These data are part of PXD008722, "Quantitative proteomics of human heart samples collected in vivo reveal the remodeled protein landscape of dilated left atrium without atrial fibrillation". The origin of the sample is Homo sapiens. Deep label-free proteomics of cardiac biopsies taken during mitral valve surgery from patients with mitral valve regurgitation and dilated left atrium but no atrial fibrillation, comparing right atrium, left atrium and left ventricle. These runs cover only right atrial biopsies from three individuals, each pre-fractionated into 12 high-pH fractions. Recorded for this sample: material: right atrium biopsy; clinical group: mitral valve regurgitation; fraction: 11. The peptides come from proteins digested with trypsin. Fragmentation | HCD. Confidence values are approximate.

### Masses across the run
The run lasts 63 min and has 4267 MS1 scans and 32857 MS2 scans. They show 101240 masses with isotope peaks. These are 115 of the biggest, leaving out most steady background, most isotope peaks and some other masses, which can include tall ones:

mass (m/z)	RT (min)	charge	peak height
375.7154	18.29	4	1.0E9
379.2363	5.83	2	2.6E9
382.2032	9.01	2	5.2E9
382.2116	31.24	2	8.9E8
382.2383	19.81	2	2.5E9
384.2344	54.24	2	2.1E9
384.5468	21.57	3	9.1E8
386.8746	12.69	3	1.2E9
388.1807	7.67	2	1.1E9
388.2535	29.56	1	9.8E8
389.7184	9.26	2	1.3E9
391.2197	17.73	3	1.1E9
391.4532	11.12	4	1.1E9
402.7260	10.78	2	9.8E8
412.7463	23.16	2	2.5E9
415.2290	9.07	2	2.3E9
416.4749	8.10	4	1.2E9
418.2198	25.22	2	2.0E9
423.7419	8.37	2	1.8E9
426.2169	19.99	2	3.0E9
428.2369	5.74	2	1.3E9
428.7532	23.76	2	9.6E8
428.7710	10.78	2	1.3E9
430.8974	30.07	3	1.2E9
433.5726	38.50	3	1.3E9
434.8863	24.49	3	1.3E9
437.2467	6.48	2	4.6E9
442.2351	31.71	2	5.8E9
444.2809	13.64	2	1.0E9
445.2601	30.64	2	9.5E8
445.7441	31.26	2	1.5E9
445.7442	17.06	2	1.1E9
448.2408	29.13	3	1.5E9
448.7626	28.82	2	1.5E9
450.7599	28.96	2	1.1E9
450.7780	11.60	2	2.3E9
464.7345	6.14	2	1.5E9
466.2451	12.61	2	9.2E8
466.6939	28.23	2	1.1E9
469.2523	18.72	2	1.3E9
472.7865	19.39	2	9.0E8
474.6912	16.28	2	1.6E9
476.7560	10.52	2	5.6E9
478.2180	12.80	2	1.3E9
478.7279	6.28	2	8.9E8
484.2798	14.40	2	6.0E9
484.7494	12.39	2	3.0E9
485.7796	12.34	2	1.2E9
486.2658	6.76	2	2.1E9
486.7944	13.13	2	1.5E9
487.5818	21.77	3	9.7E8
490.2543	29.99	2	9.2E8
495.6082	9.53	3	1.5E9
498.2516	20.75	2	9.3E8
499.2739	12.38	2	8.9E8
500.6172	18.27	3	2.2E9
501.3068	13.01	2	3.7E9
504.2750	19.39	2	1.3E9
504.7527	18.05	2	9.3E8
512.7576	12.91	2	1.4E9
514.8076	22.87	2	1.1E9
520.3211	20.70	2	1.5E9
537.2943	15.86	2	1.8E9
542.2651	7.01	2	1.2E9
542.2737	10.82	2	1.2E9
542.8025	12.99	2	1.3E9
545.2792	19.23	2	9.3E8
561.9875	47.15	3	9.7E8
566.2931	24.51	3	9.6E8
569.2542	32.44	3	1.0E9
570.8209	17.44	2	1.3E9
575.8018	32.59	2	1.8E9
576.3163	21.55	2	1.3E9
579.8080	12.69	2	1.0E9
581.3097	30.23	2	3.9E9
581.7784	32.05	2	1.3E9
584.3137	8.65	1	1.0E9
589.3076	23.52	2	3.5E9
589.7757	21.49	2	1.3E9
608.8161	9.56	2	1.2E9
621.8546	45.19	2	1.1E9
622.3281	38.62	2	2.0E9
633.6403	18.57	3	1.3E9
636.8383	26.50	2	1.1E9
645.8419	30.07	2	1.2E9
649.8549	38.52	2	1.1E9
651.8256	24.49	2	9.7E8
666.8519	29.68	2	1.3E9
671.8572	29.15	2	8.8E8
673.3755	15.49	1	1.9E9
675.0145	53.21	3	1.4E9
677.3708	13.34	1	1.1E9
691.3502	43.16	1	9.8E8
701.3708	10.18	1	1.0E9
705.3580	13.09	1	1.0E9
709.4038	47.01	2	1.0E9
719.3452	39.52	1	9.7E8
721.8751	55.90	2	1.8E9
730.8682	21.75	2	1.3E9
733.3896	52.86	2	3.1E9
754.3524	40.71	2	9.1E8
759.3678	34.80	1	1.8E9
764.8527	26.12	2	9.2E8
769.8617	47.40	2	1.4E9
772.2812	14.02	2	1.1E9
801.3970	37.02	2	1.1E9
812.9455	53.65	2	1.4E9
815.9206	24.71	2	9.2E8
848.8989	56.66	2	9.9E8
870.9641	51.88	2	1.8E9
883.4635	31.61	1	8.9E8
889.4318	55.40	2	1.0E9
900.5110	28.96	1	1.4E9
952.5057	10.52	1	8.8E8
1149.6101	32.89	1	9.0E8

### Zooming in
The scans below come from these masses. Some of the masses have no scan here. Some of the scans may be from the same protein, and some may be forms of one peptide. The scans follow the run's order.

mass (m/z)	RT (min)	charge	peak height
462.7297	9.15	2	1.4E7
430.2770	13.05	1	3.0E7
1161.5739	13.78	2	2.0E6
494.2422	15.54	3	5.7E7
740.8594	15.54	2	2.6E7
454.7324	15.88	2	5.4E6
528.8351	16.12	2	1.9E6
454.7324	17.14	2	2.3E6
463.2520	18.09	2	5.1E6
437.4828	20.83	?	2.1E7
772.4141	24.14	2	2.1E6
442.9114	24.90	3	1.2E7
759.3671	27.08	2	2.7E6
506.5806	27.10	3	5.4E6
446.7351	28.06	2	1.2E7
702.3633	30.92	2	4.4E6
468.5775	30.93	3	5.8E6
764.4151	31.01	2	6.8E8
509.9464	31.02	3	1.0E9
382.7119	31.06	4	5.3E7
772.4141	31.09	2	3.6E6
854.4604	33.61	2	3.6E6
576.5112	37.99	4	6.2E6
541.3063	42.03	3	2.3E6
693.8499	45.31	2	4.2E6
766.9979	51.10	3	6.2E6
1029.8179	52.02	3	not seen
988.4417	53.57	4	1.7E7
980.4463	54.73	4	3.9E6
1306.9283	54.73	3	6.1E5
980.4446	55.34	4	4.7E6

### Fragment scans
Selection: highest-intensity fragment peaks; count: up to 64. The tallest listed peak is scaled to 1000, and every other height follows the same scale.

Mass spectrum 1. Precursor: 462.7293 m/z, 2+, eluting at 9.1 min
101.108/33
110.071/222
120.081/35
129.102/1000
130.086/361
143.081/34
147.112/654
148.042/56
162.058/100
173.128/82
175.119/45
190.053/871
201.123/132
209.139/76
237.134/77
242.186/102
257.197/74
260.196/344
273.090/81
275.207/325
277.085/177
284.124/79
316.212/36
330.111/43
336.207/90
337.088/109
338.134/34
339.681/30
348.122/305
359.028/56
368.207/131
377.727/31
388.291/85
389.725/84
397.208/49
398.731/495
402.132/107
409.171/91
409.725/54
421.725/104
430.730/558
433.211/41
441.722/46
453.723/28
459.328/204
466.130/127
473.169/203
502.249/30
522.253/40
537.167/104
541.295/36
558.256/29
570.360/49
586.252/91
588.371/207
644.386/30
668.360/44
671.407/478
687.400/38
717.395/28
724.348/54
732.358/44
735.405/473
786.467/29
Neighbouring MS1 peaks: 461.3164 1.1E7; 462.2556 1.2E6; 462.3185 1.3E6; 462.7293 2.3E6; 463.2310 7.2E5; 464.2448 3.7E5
Proposed sequence: (+42.01)-M(+15.99)M(+15.99)EAIKK
Est. probability: 0.99
Alternatives: -
Fragment annotation: 147.112 -> y1, 275.207 -> y2, 388.291 -> y3, 459.328 -> y4, 588.371 -> y5, 735.405 -> y6, 368.207 -> y6^2, 190.053 -> b1, 337.088 -> b2, 466.130 -> b3, 537.167 -> b4, 129.102 -> y1-18, 130.086 -> y1-17, 257.197 -> y2-18, 570.360 -> y5-18, 671.407 -> y6-64, 717.395 -> y6-18, 336.207 -> y6-64^2, 273.090 -> b2-64, 402.132 -> b3-64, 473.169 -> b4-64, 586.252 -> b5-64, 162.058 -> a1, 430.730 -> p-64^2, 453.723 -> p-18^2, 330.111 -> int. M(+15.99)EA-18, 348.122 -> int. M(+15.99)EA, 101.108 -> immonium K

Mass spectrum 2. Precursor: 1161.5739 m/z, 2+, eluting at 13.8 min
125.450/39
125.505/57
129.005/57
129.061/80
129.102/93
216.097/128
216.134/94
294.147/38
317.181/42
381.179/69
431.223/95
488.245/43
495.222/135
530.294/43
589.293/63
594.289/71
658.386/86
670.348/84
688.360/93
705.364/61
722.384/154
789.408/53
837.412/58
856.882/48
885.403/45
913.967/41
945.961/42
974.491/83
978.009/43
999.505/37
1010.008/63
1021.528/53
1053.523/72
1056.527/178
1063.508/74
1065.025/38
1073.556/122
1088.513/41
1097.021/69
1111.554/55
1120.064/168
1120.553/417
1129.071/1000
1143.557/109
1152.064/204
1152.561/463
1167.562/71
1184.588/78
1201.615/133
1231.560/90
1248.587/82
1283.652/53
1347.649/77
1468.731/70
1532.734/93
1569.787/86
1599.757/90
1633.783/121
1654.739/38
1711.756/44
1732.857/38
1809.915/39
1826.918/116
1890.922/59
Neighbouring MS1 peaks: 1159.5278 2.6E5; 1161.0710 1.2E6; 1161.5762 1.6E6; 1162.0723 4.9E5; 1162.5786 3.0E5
Proposed sequence: NTSKGTVTGQVQGPEDKVNSM(+15.99)K at M+1
Est. probability: 0.99
Alternatives: -
Fragment annotation: 294.147 -> y2, 381.179 -> y3, 495.222 -> y4, 594.289 -> y5, 722.384 -> y6, 837.412 -> y7, 1063.508 -> y9, 1248.587 -> y11, 1347.649 -> y12, 1532.734 -> y14, 1633.783 -> y15, 1732.857 -> y16, 1890.922 -> y18, 945.961 -> y18^2, 1010.008 -> y19^2, 1053.523 -> y20^2, 216.097 -> b2, 431.223 -> b4, 488.245 -> b5, 589.293 -> b6, 688.360 -> b7, 789.408 -> b8, 974.491 -> b10, 1073.556 -> b11, 1201.615 -> b12, 1599.757 -> b16, 1826.918 -> b18, 913.967 -> b18^2, 129.102 -> y1-18, 317.181 -> y3-64, 530.294 -> y5-64, 658.386 -> y6-64, 705.364 -> y6-17, 999.505 -> y9-64, 1231.560 -> y11-17, 1283.652 -> y12-64, 1468.731 -> y14-64, 1569.787 -> y15-64, 978.009 -> y19-64^2, 1021.528 -> y20-64^2, 670.348 -> b7-18, 1056.527 -> b11-17, 1184.588 -> b12-17, 1129.071 -> p-64^2, 1152.064 -> p-18^2, 1152.561 -> p-17^2, 216.134 -> int. SK

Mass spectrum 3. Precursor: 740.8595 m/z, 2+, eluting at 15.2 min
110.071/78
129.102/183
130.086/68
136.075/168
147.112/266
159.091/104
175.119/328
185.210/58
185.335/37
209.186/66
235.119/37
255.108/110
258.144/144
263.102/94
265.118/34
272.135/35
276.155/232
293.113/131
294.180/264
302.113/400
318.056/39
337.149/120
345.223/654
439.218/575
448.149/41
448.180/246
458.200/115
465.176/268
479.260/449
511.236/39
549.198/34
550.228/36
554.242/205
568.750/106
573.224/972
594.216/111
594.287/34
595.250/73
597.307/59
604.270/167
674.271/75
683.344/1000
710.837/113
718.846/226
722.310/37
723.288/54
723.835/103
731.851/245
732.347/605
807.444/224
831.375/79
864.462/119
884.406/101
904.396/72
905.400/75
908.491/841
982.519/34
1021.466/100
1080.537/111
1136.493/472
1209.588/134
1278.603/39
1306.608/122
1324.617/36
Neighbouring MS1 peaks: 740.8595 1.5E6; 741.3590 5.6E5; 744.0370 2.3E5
Proposed sequence: DREGDTPLHDAVR
Est. probability: 0.99
Alternatives: -
Fragment annotation: 175.119 -> y1, 345.223 -> y3, 597.307 -> y5, 807.444 -> y7, 908.491 -> y8, 1080.537 -> y10, 1209.588 -> y11, 683.344 -> y12^2, 272.135 -> b2, 458.200 -> b4, 573.224 -> b5, 674.271 -> b6, 884.406 -> b8, 1021.466 -> b9, 511.236 -> b9^2, 1136.493 -> b10, 568.750 -> b10^2, 604.270 -> b11^2, 1306.608 -> b12, 255.108 -> b2-17, 1278.603 -> a12, 731.851 -> p-18^2, 732.347 -> p-17^2, 110.071 -> immonium H

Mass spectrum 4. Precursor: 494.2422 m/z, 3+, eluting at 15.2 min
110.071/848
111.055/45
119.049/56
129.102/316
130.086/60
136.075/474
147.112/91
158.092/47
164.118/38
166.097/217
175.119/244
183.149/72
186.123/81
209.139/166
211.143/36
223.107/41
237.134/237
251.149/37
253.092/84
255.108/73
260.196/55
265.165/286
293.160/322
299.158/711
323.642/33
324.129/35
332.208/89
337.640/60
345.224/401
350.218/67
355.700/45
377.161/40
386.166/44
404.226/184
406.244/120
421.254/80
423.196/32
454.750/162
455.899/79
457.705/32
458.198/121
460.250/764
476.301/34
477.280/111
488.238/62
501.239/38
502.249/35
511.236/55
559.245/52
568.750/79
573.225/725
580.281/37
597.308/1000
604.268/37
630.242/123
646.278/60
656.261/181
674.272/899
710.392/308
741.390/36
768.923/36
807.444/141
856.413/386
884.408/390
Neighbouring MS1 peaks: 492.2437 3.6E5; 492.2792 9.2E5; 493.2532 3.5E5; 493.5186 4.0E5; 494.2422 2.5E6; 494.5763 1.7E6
Same neutral mass as scan 3, at another charge and at about the same time. The peaks in common include that scan's b8, b9^2, b10^2, b11^2, y1, y3, y5 and y7.
Proposed sequence: DREGDTPLHDAVR
Est. probability: 0.99
Alternatives: -
Fragment annotation: 175.119 -> y1, 345.224 -> y3, 460.250 -> y4, 597.308 -> y5, 299.158 -> y5^2, 710.392 -> y6, 355.700 -> y6^2, 807.444 -> y7, 404.226 -> y7^2, 454.750 -> y8^2, 455.899 -> y12^3, 458.198 -> b4, 573.225 -> b5, 674.272 -> b6, 337.640 -> b6^2, 386.166 -> b7^2, 884.408 -> b8, 511.236 -> b9^2, 568.750 -> b10^2, 604.268 -> b11^2, 158.092 -> y1-17, 580.281 -> y5-17, 255.108 -> b2-17, 656.261 -> b6-18, 377.161 -> b7-18^2, 646.278 -> a6, 856.413 -> a8, 488.238 -> p-18^3, 183.149 -> int. PL-28, 211.143 -> int. PL, 251.149 -> int. LH, 253.092 -> int. HD, 324.129 -> int. HDA, 423.196 -> int. HDAV, 110.071 -> immonium H

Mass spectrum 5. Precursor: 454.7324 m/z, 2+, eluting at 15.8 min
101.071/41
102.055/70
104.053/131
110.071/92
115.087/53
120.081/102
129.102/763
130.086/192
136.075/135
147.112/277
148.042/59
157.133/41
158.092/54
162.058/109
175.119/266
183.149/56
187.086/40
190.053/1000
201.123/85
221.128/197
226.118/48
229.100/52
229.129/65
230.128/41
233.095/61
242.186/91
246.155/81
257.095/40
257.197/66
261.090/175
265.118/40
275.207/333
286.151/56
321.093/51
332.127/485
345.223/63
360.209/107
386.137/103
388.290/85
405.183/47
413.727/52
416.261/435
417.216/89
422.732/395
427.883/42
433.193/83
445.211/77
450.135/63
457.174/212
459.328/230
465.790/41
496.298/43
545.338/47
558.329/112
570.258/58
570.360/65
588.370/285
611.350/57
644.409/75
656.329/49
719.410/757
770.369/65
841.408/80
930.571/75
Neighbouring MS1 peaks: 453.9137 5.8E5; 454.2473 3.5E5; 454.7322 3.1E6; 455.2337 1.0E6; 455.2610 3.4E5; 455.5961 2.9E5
Compared with scan 1, the neutral mass is about 15.99 Da lighter. Recurring here: scan 1's b1, y1, y2, y3, y4 and y5. Shifted by that mass, divided by the ion's charge: scan 1's b2 to 321.093, b3 to 450.135, y6 to 719.410, y6^2 to 360.209.
Proposed sequence: (+42.01)-M(+15.99)MEAIKK
Est. probability: 0.99
Alternatives: -
Fragment annotation: 147.112 -> y1, 275.207 -> y2, 388.290 -> y3, 459.328 -> y4, 588.370 -> y5, 719.410 -> y6, 360.209 -> y6^2, 190.053 -> b1, 321.093 -> b2, 450.135 -> b3, 129.102 -> y1-18, 130.086 -> y1-17, 257.197 -> y2-18, 570.360 -> y5-18, 257.095 -> b2-64, 386.137 -> b3-64, 457.174 -> b4-64, 570.258 -> b5-64, 162.058 -> a1, 422.732 -> p-64^2, 332.127 -> int. MEA, 445.211 -> int. MEAI, 102.055 -> immonium E, 104.053 -> immonium M

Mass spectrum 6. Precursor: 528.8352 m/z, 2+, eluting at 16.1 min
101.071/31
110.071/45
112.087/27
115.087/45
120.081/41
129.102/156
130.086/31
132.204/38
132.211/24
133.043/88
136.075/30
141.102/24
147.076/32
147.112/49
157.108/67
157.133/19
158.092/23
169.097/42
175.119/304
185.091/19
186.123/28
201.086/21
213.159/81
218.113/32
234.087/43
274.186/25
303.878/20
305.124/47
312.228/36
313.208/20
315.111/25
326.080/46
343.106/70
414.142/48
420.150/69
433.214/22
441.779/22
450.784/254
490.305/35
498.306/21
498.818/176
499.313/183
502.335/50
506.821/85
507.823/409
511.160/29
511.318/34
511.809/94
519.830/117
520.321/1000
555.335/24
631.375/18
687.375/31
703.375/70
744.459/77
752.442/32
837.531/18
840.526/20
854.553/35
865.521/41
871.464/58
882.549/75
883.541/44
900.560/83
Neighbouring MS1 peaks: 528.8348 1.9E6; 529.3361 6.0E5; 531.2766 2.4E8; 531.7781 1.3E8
Proposed sequence: RRLETLLR
Est. probability: 0.99
Alternatives: -
Fragment annotation: 175.119 -> y1, 502.335 -> y4, 631.375 -> y5, 744.459 -> y6, 900.560 -> y7, 450.784 -> y7^2, 313.208 -> b2, 555.335 -> b4, 882.549 -> b7, 441.779 -> b7^2, 157.108 -> y1-18, 158.092 -> y1-17, 883.541 -> y7-17, 752.442 -> b6-17, 865.521 -> b7-17, 854.553 -> a7, 519.830 -> p-18^2, 520.321 -> p-17^2, 112.087 -> immonium R-17

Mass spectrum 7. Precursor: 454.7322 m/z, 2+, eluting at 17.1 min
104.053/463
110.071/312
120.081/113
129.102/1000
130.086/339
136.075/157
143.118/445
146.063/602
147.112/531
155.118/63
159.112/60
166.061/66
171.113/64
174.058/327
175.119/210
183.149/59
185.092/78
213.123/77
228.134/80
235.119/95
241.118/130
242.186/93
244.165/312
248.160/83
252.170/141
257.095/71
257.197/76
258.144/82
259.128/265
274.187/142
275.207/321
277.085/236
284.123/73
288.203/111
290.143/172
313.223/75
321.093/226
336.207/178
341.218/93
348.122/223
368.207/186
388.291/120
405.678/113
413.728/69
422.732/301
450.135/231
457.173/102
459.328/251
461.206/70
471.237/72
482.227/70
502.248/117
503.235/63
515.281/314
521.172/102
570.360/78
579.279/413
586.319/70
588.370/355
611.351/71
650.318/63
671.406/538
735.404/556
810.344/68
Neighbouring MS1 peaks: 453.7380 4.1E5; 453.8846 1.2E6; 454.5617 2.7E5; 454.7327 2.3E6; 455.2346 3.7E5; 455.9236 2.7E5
Same precursor as scan 5. A modification may sit on another residue here, which would move the fragments between the two sites. Recurring here: scan 5's b2, b3, y1, y2, y3, y4 and y5.
Proposed sequence: (+42.01)-MM(+15.99)EAIKK
Est. probability: 0.99
Alternatives: -
Fragment annotation: 147.112 -> y1, 275.207 -> y2, 388.291 -> y3, 459.328 -> y4, 588.370 -> y5, 735.404 -> y6, 368.207 -> y6^2, 174.058 -> b1, 321.093 -> b2, 450.135 -> b3, 521.172 -> b4, 129.102 -> y1-18, 130.086 -> y1-17, 257.197 -> y2-18, 570.360 -> y5-18, 671.406 -> y6-64, 336.207 -> y6-64^2, 257.095 -> b2-64, 457.173 -> b4-64, 146.063 -> a1, 422.732 -> p-64^2, 313.223 -> int. AIK, 348.122 -> int. M(+15.99)EA, 461.206 -> int. M(+15.99)EAI, 104.053 -> immonium M

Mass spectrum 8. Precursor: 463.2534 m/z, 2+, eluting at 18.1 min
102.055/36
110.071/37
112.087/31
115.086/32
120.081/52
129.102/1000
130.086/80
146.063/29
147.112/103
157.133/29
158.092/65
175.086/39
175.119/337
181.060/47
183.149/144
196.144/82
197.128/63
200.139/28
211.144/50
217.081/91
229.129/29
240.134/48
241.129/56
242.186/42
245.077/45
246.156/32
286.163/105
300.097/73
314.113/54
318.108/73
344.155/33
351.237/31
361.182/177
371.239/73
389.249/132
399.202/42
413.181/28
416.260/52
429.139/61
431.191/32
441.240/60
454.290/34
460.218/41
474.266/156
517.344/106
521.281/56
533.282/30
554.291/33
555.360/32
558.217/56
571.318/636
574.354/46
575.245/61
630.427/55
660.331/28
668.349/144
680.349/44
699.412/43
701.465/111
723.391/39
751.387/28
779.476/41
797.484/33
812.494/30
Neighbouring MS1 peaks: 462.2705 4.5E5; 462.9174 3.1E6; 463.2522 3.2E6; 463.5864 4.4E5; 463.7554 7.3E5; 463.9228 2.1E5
Proposed sequence: TRFGAFAR
Est. probability: 0.99
Alternatives: -
Fragment annotation: 175.119 -> y1, 246.156 -> y2, 521.281 -> y5, 668.349 -> y6, 533.282 -> b5, 680.349 -> b6, 751.387 -> b7, 158.092 -> y1-17, 229.129 -> y2-17, 241.129 -> b2-17, 723.391 -> a7, 112.087 -> immonium R-17, 120.081 -> immonium F

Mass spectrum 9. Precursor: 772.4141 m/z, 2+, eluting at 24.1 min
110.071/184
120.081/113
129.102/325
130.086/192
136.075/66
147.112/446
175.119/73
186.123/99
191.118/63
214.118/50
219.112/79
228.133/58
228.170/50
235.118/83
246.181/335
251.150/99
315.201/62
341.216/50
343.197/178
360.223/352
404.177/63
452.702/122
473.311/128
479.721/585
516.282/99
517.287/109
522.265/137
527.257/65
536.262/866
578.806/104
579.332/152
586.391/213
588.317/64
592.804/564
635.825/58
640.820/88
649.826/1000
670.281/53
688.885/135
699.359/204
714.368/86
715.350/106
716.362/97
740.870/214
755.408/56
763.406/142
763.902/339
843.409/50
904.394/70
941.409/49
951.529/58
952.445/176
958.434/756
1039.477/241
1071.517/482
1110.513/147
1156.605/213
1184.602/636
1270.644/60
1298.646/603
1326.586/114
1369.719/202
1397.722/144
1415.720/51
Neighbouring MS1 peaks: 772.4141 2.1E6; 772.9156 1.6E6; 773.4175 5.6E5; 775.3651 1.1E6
Proposed sequence: H(+15.99)LREYQDLLNVK
Est. probability: 0.30
Alternatives: -
Fragment annotation: 147.112 -> y1, 246.181 -> y2, 360.223 -> y3, 473.311 -> y4, 586.391 -> y5, 715.350 -> b5, 843.409 -> b6, 958.434 -> b7, 479.721 -> b7^2, 1071.517 -> b8, 536.262 -> b8^2, 1184.602 -> b9, 592.804 -> b9^2, 1298.646 -> b10, 649.826 -> b10^2, 1397.722 -> b11, 699.359 -> b11^2, 129.102 -> y1-18, 130.086 -> y1-17, 228.170 -> y2-18, 343.197 -> y3-17, 941.409 -> b7-17, 527.257 -> b8-18^2, 640.820 -> b10-18^2, 1156.605 -> a9, 1270.644 -> a10, 1369.719 -> a11, 763.406 -> p-18^2, 763.902 -> p-17^2, 186.123 -> int. NV-28, 214.118 -> int. NV, 228.133 -> int. LN, 341.216 -> int. LLN, 110.071 -> immonium H, 136.075 -> immonium Y

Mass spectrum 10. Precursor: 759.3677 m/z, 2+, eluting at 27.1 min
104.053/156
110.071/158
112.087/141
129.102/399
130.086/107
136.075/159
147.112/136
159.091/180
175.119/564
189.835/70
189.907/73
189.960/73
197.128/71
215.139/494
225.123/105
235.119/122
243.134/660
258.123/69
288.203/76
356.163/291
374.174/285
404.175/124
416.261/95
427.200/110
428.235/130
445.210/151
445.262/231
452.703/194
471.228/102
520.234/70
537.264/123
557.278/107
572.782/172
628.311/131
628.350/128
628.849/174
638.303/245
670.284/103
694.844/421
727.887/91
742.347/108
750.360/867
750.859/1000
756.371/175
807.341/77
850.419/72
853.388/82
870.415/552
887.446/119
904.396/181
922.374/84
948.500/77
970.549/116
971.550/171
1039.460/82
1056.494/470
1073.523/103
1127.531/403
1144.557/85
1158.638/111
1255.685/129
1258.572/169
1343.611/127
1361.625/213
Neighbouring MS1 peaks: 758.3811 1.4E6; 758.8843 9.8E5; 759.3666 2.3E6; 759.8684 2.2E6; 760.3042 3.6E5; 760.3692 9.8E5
Proposed sequence: ELMAWNQAENRR
Est. probability: 0.99
Alternatives: -
Fragment annotation: 175.119 -> y1, 445.262 -> y3, 887.446 -> y7, 1073.523 -> y8, 537.264 -> y8^2, 1144.557 -> y9, 572.782 -> y9^2, 638.303 -> y10^2, 694.844 -> y11^2, 243.134 -> b2, 374.174 -> b3, 445.210 -> b4, 1343.611 -> b11, 428.235 -> y3-17, 557.278 -> y4-17, 628.311 -> y5-17, 756.371 -> y6-17, 870.415 -> y7-17, 1056.494 -> y8-17, 1127.531 -> y9-17, 1258.572 -> y10-17, 225.123 -> b2-18, 356.163 -> b3-18, 427.200 -> b4-18, 215.139 -> a2, 750.360 -> p-18^2, 750.859 -> p-17^2, 258.123 -> int. AW, 471.228 -> int. AENR, 104.053 -> immonium M, 112.087 -> immonium R-17, 159.091 -> immonium W

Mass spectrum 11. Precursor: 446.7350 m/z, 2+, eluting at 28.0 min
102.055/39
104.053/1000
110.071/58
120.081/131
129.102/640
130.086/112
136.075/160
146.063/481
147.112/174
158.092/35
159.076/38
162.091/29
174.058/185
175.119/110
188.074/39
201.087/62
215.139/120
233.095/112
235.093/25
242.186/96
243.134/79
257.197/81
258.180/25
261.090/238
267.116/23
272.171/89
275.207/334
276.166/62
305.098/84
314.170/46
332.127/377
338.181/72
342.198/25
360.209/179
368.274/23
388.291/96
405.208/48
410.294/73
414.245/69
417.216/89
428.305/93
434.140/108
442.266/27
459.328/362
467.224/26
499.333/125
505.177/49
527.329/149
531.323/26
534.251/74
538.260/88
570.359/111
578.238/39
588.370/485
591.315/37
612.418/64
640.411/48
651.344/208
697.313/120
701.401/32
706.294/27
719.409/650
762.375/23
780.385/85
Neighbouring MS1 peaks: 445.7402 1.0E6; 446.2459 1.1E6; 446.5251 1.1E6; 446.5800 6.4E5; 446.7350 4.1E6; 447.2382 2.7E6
Against scan 7, this peptide measures about 15.99 Da lighter. Recurring here: scan 7's b1, y1, y2, y3, y4 and y5. Shifted by that mass, divided by the ion's charge: that scan's b2 to 305.098, b3 to 434.140, b4 to 505.177, y6 to 719.409, y6^2 to 360.209.
Proposed sequence: (+42.01)-MMEAIKK
Est. probability: 0.99
Alternatives: -
Fragment annotation: 147.112 -> y1, 275.207 -> y2, 388.291 -> y3, 459.328 -> y4, 588.370 -> y5, 719.409 -> y6, 360.209 -> y6^2, 174.058 -> b1, 305.098 -> b2, 434.140 -> b3, 505.177 -> b4, 129.102 -> y1-18, 130.086 -> y1-17, 257.197 -> y2-18, 258.180 -> y2-17, 570.359 -> y5-18, 701.401 -> y6-18, 146.063 -> a1, 201.087 -> int. EA, 233.095 -> int. ME-28, 242.186 -> int. IK, 261.090 -> int. ME, 314.170 -> int. EAI, 332.127 -> int. MEA, 442.266 -> int. EAIK, 102.055 -> immonium E, 104.053 -> immonium M
Probable second peptide in the scan: RISGLIYEETR (3+), giving 175.119 -> y1, 276.166 -> y2, 405.208 -> y3, 414.245 -> b4, 527.329 -> b5, 534.251 -> y4, 640.411 -> b6, 697.313 -> y5

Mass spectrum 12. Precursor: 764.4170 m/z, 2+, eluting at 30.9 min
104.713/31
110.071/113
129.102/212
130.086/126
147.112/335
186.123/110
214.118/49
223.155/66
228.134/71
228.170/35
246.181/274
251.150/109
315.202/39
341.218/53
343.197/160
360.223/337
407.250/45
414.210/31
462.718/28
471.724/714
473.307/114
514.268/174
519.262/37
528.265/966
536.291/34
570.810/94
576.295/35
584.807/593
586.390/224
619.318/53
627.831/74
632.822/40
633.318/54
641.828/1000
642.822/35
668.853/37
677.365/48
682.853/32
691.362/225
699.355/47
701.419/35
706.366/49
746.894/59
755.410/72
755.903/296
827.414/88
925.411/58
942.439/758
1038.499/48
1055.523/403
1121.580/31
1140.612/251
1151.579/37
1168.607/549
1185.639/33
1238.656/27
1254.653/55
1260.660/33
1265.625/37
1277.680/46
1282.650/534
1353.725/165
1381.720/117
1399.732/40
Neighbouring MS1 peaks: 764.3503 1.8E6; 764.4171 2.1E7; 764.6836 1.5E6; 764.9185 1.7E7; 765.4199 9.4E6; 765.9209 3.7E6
Proposed sequence: HLREYQDLLNVK
Est. probability: 0.99
Alternatives: -
Fragment annotation: 147.112 -> y1, 246.181 -> y2, 360.223 -> y3, 473.307 -> y4, 586.390 -> y5, 701.419 -> y6, 1121.580 -> y9, 1277.680 -> y10, 251.150 -> b2, 407.250 -> b3, 536.291 -> b4, 699.355 -> b5, 827.414 -> b6, 414.210 -> b6^2, 942.439 -> b7, 471.724 -> b7^2, 1055.523 -> b8, 528.265 -> b8^2, 1168.607 -> b9, 584.807 -> b9^2, 1282.650 -> b10, 641.828 -> b10^2, 1381.720 -> b11, 691.362 -> b11^2, 129.102 -> y1-18, 130.086 -> y1-17, 228.170 -> y2-18, 343.197 -> y3-17, 1260.660 -> y10-17, 519.262 -> b4-17, 925.411 -> b7-17, 462.718 -> b7-18^2, 1038.499 -> b8-17, 1151.579 -> b9-17, 576.295 -> b9-17^2, 1265.625 -> b10-17, 632.822 -> b10-18^2, 633.318 -> b10-17^2, 682.853 -> b11-17^2, 223.155 -> a2, 1140.612 -> a9, 1254.653 -> a10, 1353.725 -> a11, 755.410 -> p-18^2, 755.903 -> p-17^2, 186.123 -> int. NV-28, 214.118 -> int. NV, 228.134 -> int. LN, 341.218 -> int. LLN, 110.071 -> immonium H

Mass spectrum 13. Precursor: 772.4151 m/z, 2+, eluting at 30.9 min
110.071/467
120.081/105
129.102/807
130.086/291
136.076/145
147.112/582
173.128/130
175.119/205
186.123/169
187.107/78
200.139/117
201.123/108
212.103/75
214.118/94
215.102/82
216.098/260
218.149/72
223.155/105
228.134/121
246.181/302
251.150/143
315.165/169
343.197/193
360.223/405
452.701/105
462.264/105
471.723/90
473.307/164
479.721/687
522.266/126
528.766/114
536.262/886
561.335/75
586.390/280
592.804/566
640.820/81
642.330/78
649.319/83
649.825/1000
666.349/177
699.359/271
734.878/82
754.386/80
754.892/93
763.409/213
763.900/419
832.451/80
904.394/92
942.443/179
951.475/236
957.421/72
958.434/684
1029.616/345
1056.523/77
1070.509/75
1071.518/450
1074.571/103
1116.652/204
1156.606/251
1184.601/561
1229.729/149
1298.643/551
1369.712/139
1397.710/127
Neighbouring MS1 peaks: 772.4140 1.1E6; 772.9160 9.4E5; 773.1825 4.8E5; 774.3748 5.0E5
Proposed sequence: not identified

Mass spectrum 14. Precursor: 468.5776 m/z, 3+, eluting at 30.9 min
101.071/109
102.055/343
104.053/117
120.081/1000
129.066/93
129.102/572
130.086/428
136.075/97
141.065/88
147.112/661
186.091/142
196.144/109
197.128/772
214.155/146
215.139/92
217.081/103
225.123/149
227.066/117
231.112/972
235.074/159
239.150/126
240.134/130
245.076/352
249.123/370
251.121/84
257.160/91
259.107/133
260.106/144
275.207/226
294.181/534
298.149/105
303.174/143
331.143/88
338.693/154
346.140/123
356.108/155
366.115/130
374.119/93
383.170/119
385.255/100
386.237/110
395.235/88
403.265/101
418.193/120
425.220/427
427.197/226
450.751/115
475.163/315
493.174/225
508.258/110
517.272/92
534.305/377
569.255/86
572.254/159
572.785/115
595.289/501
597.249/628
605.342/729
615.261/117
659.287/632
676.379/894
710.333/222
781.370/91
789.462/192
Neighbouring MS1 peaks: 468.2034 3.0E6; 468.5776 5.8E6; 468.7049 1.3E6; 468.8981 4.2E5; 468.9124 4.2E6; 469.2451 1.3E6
Proposed sequence: QLEDELAAMQKK
Est. probability: 0.99
Alternatives: -
Fragment annotation: 147.112 -> y1, 275.207 -> y2, 403.265 -> y3, 534.305 -> y4, 605.342 -> y5, 303.174 -> y5^2, 676.379 -> y6, 338.693 -> y6^2, 789.462 -> y7, 395.235 -> y7^2, 517.272 -> y9^2, 615.261 -> b5, 129.102 -> y1-18, 130.086 -> y1-17, 385.255 -> y3-18, 386.237 -> y3-17, 450.751 -> y8-18^2, 572.785 -> y10-18^2, 225.123 -> b2-17, 597.249 -> b5-18, 710.333 -> b6-18, 781.370 -> b7-18, 101.071 -> a1, 214.155 -> a2, 331.143 -> int. AMQ, 356.108 -> int. EDE-18, 374.119 -> int. EDE, 102.055 -> immonium E, 104.053 -> immonium M

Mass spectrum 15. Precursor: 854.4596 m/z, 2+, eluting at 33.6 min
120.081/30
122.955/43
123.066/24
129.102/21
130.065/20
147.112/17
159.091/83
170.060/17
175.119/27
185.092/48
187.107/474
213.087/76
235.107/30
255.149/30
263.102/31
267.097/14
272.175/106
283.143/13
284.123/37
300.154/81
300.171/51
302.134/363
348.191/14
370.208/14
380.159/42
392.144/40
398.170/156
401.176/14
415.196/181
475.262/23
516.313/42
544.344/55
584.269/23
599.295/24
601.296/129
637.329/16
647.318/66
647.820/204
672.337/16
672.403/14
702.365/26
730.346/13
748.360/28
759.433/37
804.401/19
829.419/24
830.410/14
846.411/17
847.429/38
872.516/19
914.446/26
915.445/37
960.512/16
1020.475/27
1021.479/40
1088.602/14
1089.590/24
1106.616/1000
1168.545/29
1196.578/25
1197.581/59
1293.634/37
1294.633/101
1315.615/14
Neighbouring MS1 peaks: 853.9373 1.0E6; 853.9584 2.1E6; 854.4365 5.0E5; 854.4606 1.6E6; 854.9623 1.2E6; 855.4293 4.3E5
Proposed sequence: unknown
Part of the spectrum fits: IADLPPANPDHIGGYR (2+), giving 175.119 -> y1, 300.154 -> b3, 702.365 -> y6, 914.446 -> y8, 1196.578 -> y11, 1293.634 -> y12

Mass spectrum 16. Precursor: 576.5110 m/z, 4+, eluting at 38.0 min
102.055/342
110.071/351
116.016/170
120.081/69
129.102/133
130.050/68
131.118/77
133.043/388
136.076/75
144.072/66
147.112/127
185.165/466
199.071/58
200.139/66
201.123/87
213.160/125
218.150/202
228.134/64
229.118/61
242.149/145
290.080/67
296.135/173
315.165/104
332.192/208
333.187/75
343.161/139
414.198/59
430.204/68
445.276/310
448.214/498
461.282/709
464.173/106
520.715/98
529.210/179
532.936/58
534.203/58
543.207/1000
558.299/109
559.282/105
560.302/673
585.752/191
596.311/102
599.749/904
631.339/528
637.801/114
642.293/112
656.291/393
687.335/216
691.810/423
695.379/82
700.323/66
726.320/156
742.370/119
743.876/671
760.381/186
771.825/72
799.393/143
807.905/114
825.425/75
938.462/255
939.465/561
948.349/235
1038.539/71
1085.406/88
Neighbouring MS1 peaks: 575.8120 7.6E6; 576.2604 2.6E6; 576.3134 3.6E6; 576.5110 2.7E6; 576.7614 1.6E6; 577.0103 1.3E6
Proposed sequence: TGHYEC(+57.02)AEHLIAC(+57.02)EADLNAK at M+1
Est. probability: 0.99
Alternatives: -
Fragment annotation: 147.112 -> y1, 218.150 -> y2, 332.192 -> y3, 445.276 -> y4, 560.302 -> y5, 631.339 -> y6, 760.381 -> y7, 296.135 -> b3, 948.349 -> b8, 1085.406 -> b9, 543.207 -> b9^2, 599.749 -> b10^2, 656.291 -> b11^2, 691.810 -> b12^2, 771.825 -> b13^2, 129.102 -> y1-18, 200.139 -> y2-18, 201.123 -> y2-17, 315.165 -> y3-17, 534.203 -> b9-18^2, 228.134 -> int. LN, 229.118 -> int. DL, 290.080 -> int. EC(+57.02), 343.161 -> int. DLN, 414.198 -> int. ADLN, 102.055 -> immonium E, 110.071 -> immonium H, 133.043 -> immonium C(cam), 136.076 -> immonium Y

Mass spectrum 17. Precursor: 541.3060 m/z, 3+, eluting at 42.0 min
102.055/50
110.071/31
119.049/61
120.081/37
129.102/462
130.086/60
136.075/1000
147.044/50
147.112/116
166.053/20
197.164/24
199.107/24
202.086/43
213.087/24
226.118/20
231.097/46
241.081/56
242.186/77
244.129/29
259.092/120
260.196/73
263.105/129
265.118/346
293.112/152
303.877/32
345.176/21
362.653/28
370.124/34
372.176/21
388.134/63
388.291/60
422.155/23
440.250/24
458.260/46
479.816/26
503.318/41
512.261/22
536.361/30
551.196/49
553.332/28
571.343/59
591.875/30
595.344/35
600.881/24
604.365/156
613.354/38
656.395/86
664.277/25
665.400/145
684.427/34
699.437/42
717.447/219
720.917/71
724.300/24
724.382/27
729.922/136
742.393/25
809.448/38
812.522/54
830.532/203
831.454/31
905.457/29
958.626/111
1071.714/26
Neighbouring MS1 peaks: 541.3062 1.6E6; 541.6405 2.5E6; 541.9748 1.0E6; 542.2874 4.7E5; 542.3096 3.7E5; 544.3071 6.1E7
Proposed sequence: YEEEIKILTDKLK
Est. probability: 0.99
Alternatives: -
Fragment annotation: 147.112 -> y1, 260.196 -> y2, 388.291 -> y3, 503.318 -> y4, 604.365 -> y5, 717.447 -> y6, 830.532 -> y7, 958.626 -> y8, 479.816 -> y8^2, 1071.714 -> y9, 536.361 -> y9^2, 600.881 -> y10^2, 665.400 -> y11^2, 729.922 -> y12^2, 293.112 -> b2, 422.155 -> b3, 551.196 -> b4, 664.277 -> b5, 905.457 -> b7, 129.102 -> y1-18, 130.086 -> y1-17, 242.186 -> y2-18, 699.437 -> y6-18, 812.522 -> y7-18, 591.875 -> y10-18^2, 656.395 -> y11-18^2, 720.917 -> y12-18^2, 265.118 -> a2, 231.097 -> int. EE-28, 241.081 -> int. EE-18, 244.129 -> int. DK, 259.092 -> int. EE, 345.176 -> int. TDK, 370.124 -> int. EEE-18, 372.176 -> int. EEI, 388.134 -> int. EEE, 458.260 -> int. LTDK, 102.055 -> immonium E, 136.075 -> immonium Y

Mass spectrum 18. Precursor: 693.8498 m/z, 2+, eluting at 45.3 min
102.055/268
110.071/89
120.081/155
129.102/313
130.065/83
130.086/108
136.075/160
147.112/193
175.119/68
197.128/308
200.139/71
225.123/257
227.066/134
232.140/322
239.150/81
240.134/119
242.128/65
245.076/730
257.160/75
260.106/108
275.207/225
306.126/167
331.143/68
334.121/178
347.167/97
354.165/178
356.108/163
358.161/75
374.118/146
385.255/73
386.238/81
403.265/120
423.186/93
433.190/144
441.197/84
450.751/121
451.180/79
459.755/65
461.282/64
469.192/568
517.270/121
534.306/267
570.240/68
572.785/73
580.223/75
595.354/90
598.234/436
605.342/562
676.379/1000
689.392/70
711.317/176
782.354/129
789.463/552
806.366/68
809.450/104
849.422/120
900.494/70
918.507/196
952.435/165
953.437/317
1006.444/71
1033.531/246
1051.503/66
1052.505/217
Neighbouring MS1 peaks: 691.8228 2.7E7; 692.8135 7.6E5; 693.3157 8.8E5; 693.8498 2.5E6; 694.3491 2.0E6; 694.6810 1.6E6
Compared with scan 14, the neutral mass is about 17.03 Da lighter. Shared peaks include that scan's y1, y2, y3, y4, y5, y6, y7 and y9^2. Moved by the same mass: scan 14's b5 to 598.234.
Proposed sequence: (-17.03)-QLEDELAAMQKK
Est. probability: 0.99
Alternatives: -
Fragment annotation: 147.112 -> y1, 275.207 -> y2, 403.265 -> y3, 534.306 -> y4, 605.342 -> y5, 676.379 -> y6, 789.463 -> y7, 918.507 -> y8, 459.755 -> y8^2, 1033.531 -> y9, 517.270 -> y9^2, 225.123 -> b2, 354.165 -> b3, 469.192 -> b4, 598.234 -> b5, 711.317 -> b6, 782.354 -> b7, 129.102 -> y1-18, 130.086 -> y1-17, 385.255 -> y3-18, 386.238 -> y3-17, 900.494 -> y8-18, 450.751 -> y8-18^2, 572.785 -> y10-18^2, 451.180 -> b4-18, 580.223 -> b5-18, 197.128 -> a2, 441.197 -> a4, 570.240 -> a5, 227.066 -> int. ED-18, 245.076 -> int. ED, 257.160 -> int. QK, 260.106 -> int. MQ, 331.143 -> int. AMQ, 356.108 -> int. EDE-18, 358.161 -> int. LED, 374.118 -> int. EDE, 102.055 -> immonium E

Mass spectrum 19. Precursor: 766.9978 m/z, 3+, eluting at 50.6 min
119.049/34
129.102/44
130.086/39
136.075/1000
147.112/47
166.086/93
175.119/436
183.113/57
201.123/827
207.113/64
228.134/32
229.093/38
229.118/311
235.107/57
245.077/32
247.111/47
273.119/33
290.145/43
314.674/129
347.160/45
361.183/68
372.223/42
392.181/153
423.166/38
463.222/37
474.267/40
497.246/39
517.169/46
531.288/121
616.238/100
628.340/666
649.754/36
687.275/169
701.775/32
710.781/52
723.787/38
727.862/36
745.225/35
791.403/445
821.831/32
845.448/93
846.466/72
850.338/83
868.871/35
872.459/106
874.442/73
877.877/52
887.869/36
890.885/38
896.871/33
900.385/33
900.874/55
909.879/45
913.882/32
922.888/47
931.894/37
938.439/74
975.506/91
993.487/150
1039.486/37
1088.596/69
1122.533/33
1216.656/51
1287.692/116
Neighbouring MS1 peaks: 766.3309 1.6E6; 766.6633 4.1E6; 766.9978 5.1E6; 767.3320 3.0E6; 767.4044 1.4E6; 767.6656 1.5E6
Proposed sequence: no reliable match

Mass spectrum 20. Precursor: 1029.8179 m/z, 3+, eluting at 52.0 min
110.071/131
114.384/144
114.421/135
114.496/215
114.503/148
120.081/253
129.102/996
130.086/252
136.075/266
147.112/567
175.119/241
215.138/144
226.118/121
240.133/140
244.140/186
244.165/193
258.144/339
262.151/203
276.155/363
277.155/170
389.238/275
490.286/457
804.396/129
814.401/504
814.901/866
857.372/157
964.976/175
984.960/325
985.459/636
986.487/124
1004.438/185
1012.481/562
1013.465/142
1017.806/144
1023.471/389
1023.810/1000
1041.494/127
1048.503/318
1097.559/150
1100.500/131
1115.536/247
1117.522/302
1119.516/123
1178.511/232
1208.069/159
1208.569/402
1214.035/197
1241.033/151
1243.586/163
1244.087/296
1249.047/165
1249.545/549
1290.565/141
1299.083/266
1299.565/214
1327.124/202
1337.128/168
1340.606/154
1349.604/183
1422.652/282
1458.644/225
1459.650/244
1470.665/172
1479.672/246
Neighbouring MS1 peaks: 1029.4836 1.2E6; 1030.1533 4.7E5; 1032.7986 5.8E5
Proposed sequence: KNGNGEAGEFLPEDFRDGEYEAAVTLEK at M+2
Est. probability: 0.90
Alternatives: -
Fragment annotation: 147.112 -> y1, 276.155 -> y2, 389.238 -> y3, 490.286 -> y4, 814.401 -> y14^2, 984.960 -> y17^2, 1041.494 -> y18^2, 1208.069 -> y21^2, 1243.586 -> y22^2, 857.372 -> b9, 1004.438 -> b10, 1117.522 -> b11, 1458.644 -> b14, 1249.047 -> b23^2, 129.102 -> y1-18, 130.086 -> y1-17, 258.144 -> y2-18, 1470.665 -> y27-17^2, 226.118 -> b2-17, 1100.500 -> b11-17, 1023.471 -> p-17^3, 120.081 -> immonium F, 136.075 -> immonium Y, 814.901 -> y14^2 M+1, 985.459 -> y17^2 M+1, 1023.810 -> p-17^3 M+1, 1208.569 -> y21^2 M+1, 1244.087 -> y22^2 M+1, 1249.545 -> b23^2 M+1, 1459.650 -> b14 M+1

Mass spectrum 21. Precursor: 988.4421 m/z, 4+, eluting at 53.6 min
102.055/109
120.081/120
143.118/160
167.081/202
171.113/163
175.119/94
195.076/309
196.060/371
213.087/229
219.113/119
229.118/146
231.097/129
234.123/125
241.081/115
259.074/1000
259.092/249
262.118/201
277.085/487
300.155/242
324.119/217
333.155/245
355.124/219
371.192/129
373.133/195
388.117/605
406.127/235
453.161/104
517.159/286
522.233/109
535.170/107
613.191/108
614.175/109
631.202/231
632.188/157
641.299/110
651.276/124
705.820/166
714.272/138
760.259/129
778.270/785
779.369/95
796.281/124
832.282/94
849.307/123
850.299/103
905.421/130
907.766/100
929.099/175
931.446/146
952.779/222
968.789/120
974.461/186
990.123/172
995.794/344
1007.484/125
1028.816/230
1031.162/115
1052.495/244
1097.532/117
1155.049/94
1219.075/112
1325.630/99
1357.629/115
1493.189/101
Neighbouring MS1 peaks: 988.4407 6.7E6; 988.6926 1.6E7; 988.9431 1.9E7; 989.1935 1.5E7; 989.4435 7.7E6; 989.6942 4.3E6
Proposed sequence: EM(+15.99)EENFAVEAANYQDTIGRLQDEIQNM(+31.99)KEEMAR
Est. probability: 0.25
Alternatives: EM(+15.99)EENFAVEAANYQDTIGRLQDEIQNMKEEM(+31.99)AR (prob. 0.10)
The peaks do not settle the modification site.
Fragment annotation for the leading candidate: 175.119 -> y1, 641.299 -> y10^2, 705.820 -> y11^2, 1097.532 -> y18^2, 1155.049 -> y19^2, 1219.075 -> y20^2, 1357.629 -> y22^2, 905.421 -> y22^3, 929.099 -> y23^3, 952.779 -> y24^3, 1493.189 -> y25^2, 995.794 -> y25^3, 1028.816 -> y26^3, 1052.495 -> y27^3, 277.085 -> b2, 406.127 -> b3, 535.170 -> b4, 796.281 -> b6, 213.087 -> b2-64, 259.074 -> b2-18, 388.117 -> b3-18, 517.159 -> b4-18, 631.202 -> b5-18, 632.188 -> b5-17, 778.270 -> b6-18, 849.307 -> b7-18, 850.299 -> b7-17, 102.055 -> a1, 143.118 -> int. AV-28, 171.113 -> int. AV, 219.113 -> int. FA, 229.118 -> int. VE, 231.097 -> int. EE-28, 234.123 -> int. NF-28, 241.081 -> int. EE-18, 259.092 -> int. EE, 262.118 -> int. NF, 300.155 -> int. AVE, 333.155 -> int. NFA, 355.124 -> int. EEN-18, 371.192 -> int. EIQ, 373.133 -> int. EEN, 120.081 -> immonium F

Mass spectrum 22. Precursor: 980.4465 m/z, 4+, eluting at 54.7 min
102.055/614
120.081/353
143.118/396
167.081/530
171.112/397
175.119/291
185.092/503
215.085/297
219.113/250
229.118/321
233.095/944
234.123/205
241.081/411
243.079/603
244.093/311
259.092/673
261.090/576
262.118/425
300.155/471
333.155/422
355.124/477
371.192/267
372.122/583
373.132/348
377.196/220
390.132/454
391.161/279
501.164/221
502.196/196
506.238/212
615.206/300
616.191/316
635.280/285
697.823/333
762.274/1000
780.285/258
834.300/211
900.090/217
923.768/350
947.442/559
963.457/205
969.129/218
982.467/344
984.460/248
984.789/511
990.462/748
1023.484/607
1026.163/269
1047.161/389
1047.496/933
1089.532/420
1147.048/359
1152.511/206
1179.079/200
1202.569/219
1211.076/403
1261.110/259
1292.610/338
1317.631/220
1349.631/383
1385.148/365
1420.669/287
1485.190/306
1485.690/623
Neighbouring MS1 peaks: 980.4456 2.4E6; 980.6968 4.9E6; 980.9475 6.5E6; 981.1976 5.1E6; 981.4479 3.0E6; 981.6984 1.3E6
Proposed sequence: EMEENFAVEAANYQDTIGRLQDEIQNM(+15.99)KEEMAR
Est. probability: 0.99
Alternatives: -
Fragment annotation: 175.119 -> y1, 377.196 -> y3, 506.238 -> y4, 635.280 -> y5, 1152.511 -> y9, 697.823 -> y11^2, 982.467 -> y16^2, 1089.532 -> y18^2, 1147.048 -> y19^2, 1211.076 -> y20^2, 1292.610 -> y21^2, 1349.631 -> y22^2, 900.090 -> y22^3, 1385.148 -> y23^2, 923.768 -> y23^3, 1420.669 -> y24^2, 947.442 -> y24^3, 1485.190 -> y25^2, 990.462 -> y25^3, 1023.484 -> y26^3, 1047.161 -> y27^3, 261.090 -> b2, 390.132 -> b3, 780.285 -> b6, 1179.079 -> y20-64^2, 1202.569 -> y20-17^2, 1317.631 -> y22-64^2, 243.079 -> b2-18, 372.122 -> b3-18, 501.164 -> b4-18, 615.206 -> b5-18, 616.191 -> b5-17, 762.274 -> b6-18, 834.300 -> b7-17, 102.055 -> a1, 233.095 -> a2, 143.118 -> int. AV-28, 171.112 -> int. AV, 219.113 -> int. FA, 229.118 -> int. VE, 234.123 -> int. NF-28, 241.081 -> int. EE-18, 244.093 -> int. EN, 259.092 -> int. EE, 262.118 -> int. NF, 300.155 -> int. AVE, 333.155 -> int. NFA, 355.124 -> int. EEN-18, 371.192 -> int. EIQ, 373.132 -> int. EEN, 391.161 -> int. ENF, 120.081 -> immonium F, 1047.496 -> y27^3 M+1, 1485.690 -> y25^2 M+1

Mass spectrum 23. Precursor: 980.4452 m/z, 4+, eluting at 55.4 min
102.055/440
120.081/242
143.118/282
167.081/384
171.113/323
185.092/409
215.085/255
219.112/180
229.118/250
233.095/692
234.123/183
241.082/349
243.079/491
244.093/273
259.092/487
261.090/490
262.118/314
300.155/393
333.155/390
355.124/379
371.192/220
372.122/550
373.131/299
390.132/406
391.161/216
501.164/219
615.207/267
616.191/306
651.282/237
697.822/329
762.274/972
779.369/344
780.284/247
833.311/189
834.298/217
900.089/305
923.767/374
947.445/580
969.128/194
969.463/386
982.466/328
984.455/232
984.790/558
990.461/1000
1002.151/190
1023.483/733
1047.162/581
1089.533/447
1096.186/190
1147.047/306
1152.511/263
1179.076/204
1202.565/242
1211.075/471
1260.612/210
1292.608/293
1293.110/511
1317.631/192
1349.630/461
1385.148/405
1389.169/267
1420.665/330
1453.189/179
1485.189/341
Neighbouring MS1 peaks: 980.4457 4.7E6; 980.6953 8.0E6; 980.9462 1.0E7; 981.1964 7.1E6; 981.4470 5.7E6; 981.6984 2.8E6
Same precursor as scan 22. A modification may sit on another residue here, which would move the fragments between the two sites. Recurring here: that scan's y23^2, y23^3, y24^2, y24^3, y25^2, y25^3, y26^3 and y27^3.
Proposed sequence: EMEENFAVEAANYQDTIGRLQDEIQNMKEEM(+15.99)AR
Est. probability: 0.98
Alternatives: -
Fragment annotation: 651.282 -> y5, 779.369 -> y6, 1152.511 -> y9, 697.822 -> y11^2, 982.466 -> y16^2, 1089.533 -> y18^2, 1147.047 -> y19^2, 1211.075 -> y20^2, 1292.608 -> y21^2, 1349.630 -> y22^2, 900.089 -> y22^3, 1385.148 -> y23^2, 923.767 -> y23^3, 1420.665 -> y24^2, 947.445 -> y24^3, 1485.189 -> y25^2, 990.461 -> y25^3, 1023.483 -> y26^3, 1047.162 -> y27^3, 1096.186 -> y28^3, 261.090 -> b2, 390.132 -> b3, 780.284 -> b6, 1179.076 -> y20-64^2, 1202.565 -> y20-17^2, 1260.612 -> y21-64^2, 1317.631 -> y22-64^2, 1453.189 -> y25-64^2, 243.079 -> b2-18, 372.122 -> b3-18, 501.164 -> b4-18, 615.207 -> b5-18, 616.191 -> b5-17, 762.274 -> b6-18, 833.311 -> b7-18, 834.298 -> b7-17, 102.055 -> a1, 233.095 -> a2, 143.118 -> int. AV-28, 171.113 -> int. AV, 219.112 -> int. FA, 229.118 -> int. VE, 234.123 -> int. NF-28, 241.082 -> int. EE-18, 244.093 -> int. EN, 259.092 -> int. EE, 262.118 -> int. NF, 300.155 -> int. AVE, 333.155 -> int. NFA, 355.124 -> int. EEN-18, 371.192 -> int. EIQ, 373.131 -> int. EEN, 391.161 -> int. ENF, 120.081 -> immonium F, 1293.110 -> y21^2 M+1

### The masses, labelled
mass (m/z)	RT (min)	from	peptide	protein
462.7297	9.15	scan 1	(+42.01)-M(+15.99)M(+15.99)EAIKK	TPM3
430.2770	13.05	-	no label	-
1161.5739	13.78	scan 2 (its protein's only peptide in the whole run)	NTSKGTVTGQVQGPEDKVNSM(+15.99)K at M+1	ACYP2 (rests on one peptide)
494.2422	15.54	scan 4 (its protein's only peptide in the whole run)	DREGDTPLHDAVR	ANKRD1 (rests on one peptide)
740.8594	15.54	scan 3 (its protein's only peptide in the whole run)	DREGDTPLHDAVR	ANKRD1 (rests on one peptide)
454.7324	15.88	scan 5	(+42.01)-M(+15.99)MEAIKK	TPM3
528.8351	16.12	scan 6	RRLETLLR	BAG2
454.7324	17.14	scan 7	(+42.01)-MM(+15.99)EAIKK	TPM3
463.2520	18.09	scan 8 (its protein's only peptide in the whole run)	TRFGAFAR	CRTAC1 (rests on one peptide)
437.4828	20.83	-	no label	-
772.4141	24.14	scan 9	H(+15.99)LREYQDLLNVK (only a guess)	VIM (or a close relative), if the peptide is right
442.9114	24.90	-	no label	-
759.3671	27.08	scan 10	ELMAWNQAENRR	MRPS26
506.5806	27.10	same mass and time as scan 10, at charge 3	ELMAWNQAENRR	MRPS26
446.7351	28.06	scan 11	(+42.01)-MMEAIKK	TPM3
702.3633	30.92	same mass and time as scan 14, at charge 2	QLEDELAAMQKK	TPM3
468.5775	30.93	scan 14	QLEDELAAMQKK	TPM3
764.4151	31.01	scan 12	HLREYQDLLNVK	VIM (or a close relative)
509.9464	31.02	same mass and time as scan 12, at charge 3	HLREYQDLLNVK	VIM (or a close relative)
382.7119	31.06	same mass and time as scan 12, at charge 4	HLREYQDLLNVK	VIM (or a close relative)
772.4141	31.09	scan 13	no label	-
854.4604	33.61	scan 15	no label	-
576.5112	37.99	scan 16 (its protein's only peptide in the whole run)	TGHYEC(+57.02)AEHLIAC(+57.02)EADLNAK at M+1	ANKRD1 (rests on one peptide)
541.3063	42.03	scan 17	YEEEIKILTDKLK	TPM3
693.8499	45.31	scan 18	(-17.03)-QLEDELAAMQKK	TPM3
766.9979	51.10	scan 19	no label	-
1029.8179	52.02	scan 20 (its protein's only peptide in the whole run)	KNGNGEAGEFLPEDFRDGEYEAAVTLEK at M+2	ANKRD1 (rests on one peptide)
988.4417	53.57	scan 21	EM(+15.99)EENFAVEAANYQDTIGRLQDEIQNM(+31.99)KEEMAR (only a guess)	VIM, if the peptide is right
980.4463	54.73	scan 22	EMEENFAVEAANYQDTIGRLQDEIQNM(+15.99)KEEMAR	VIM
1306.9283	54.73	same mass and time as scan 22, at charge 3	EMEENFAVEAANYQDTIGRLQDEIQNM(+15.99)KEEMAR	VIM
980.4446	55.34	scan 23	EMEENFAVEAANYQDTIGRLQDEIQNMKEEM(+15.99)AR	VIM

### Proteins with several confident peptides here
- Scans 1, 5, 7, 11, 14, 17 and 18: 3 peptides of Tropomyosin alpha-3 chain (TPM3, P06753). These scans cover residues 1-7, 39-50 and 222-234 of its 285 residues.
- Scans 3, 4, 16 and 20: 3 peptides of Ankyrin repeat domain-containing protein 1 (ANKRD1, Q15327). These scans cover residues 14-41 and 229-261 of its 319 residues.
- Scans 12, 22 and 23: 2 peptides of Vimentin (VIM, P08670). These scans cover residues 346-390 of its 466 residues. 1 of the peptides could also come from a close relative. Scans 9 and 21 may belong here too.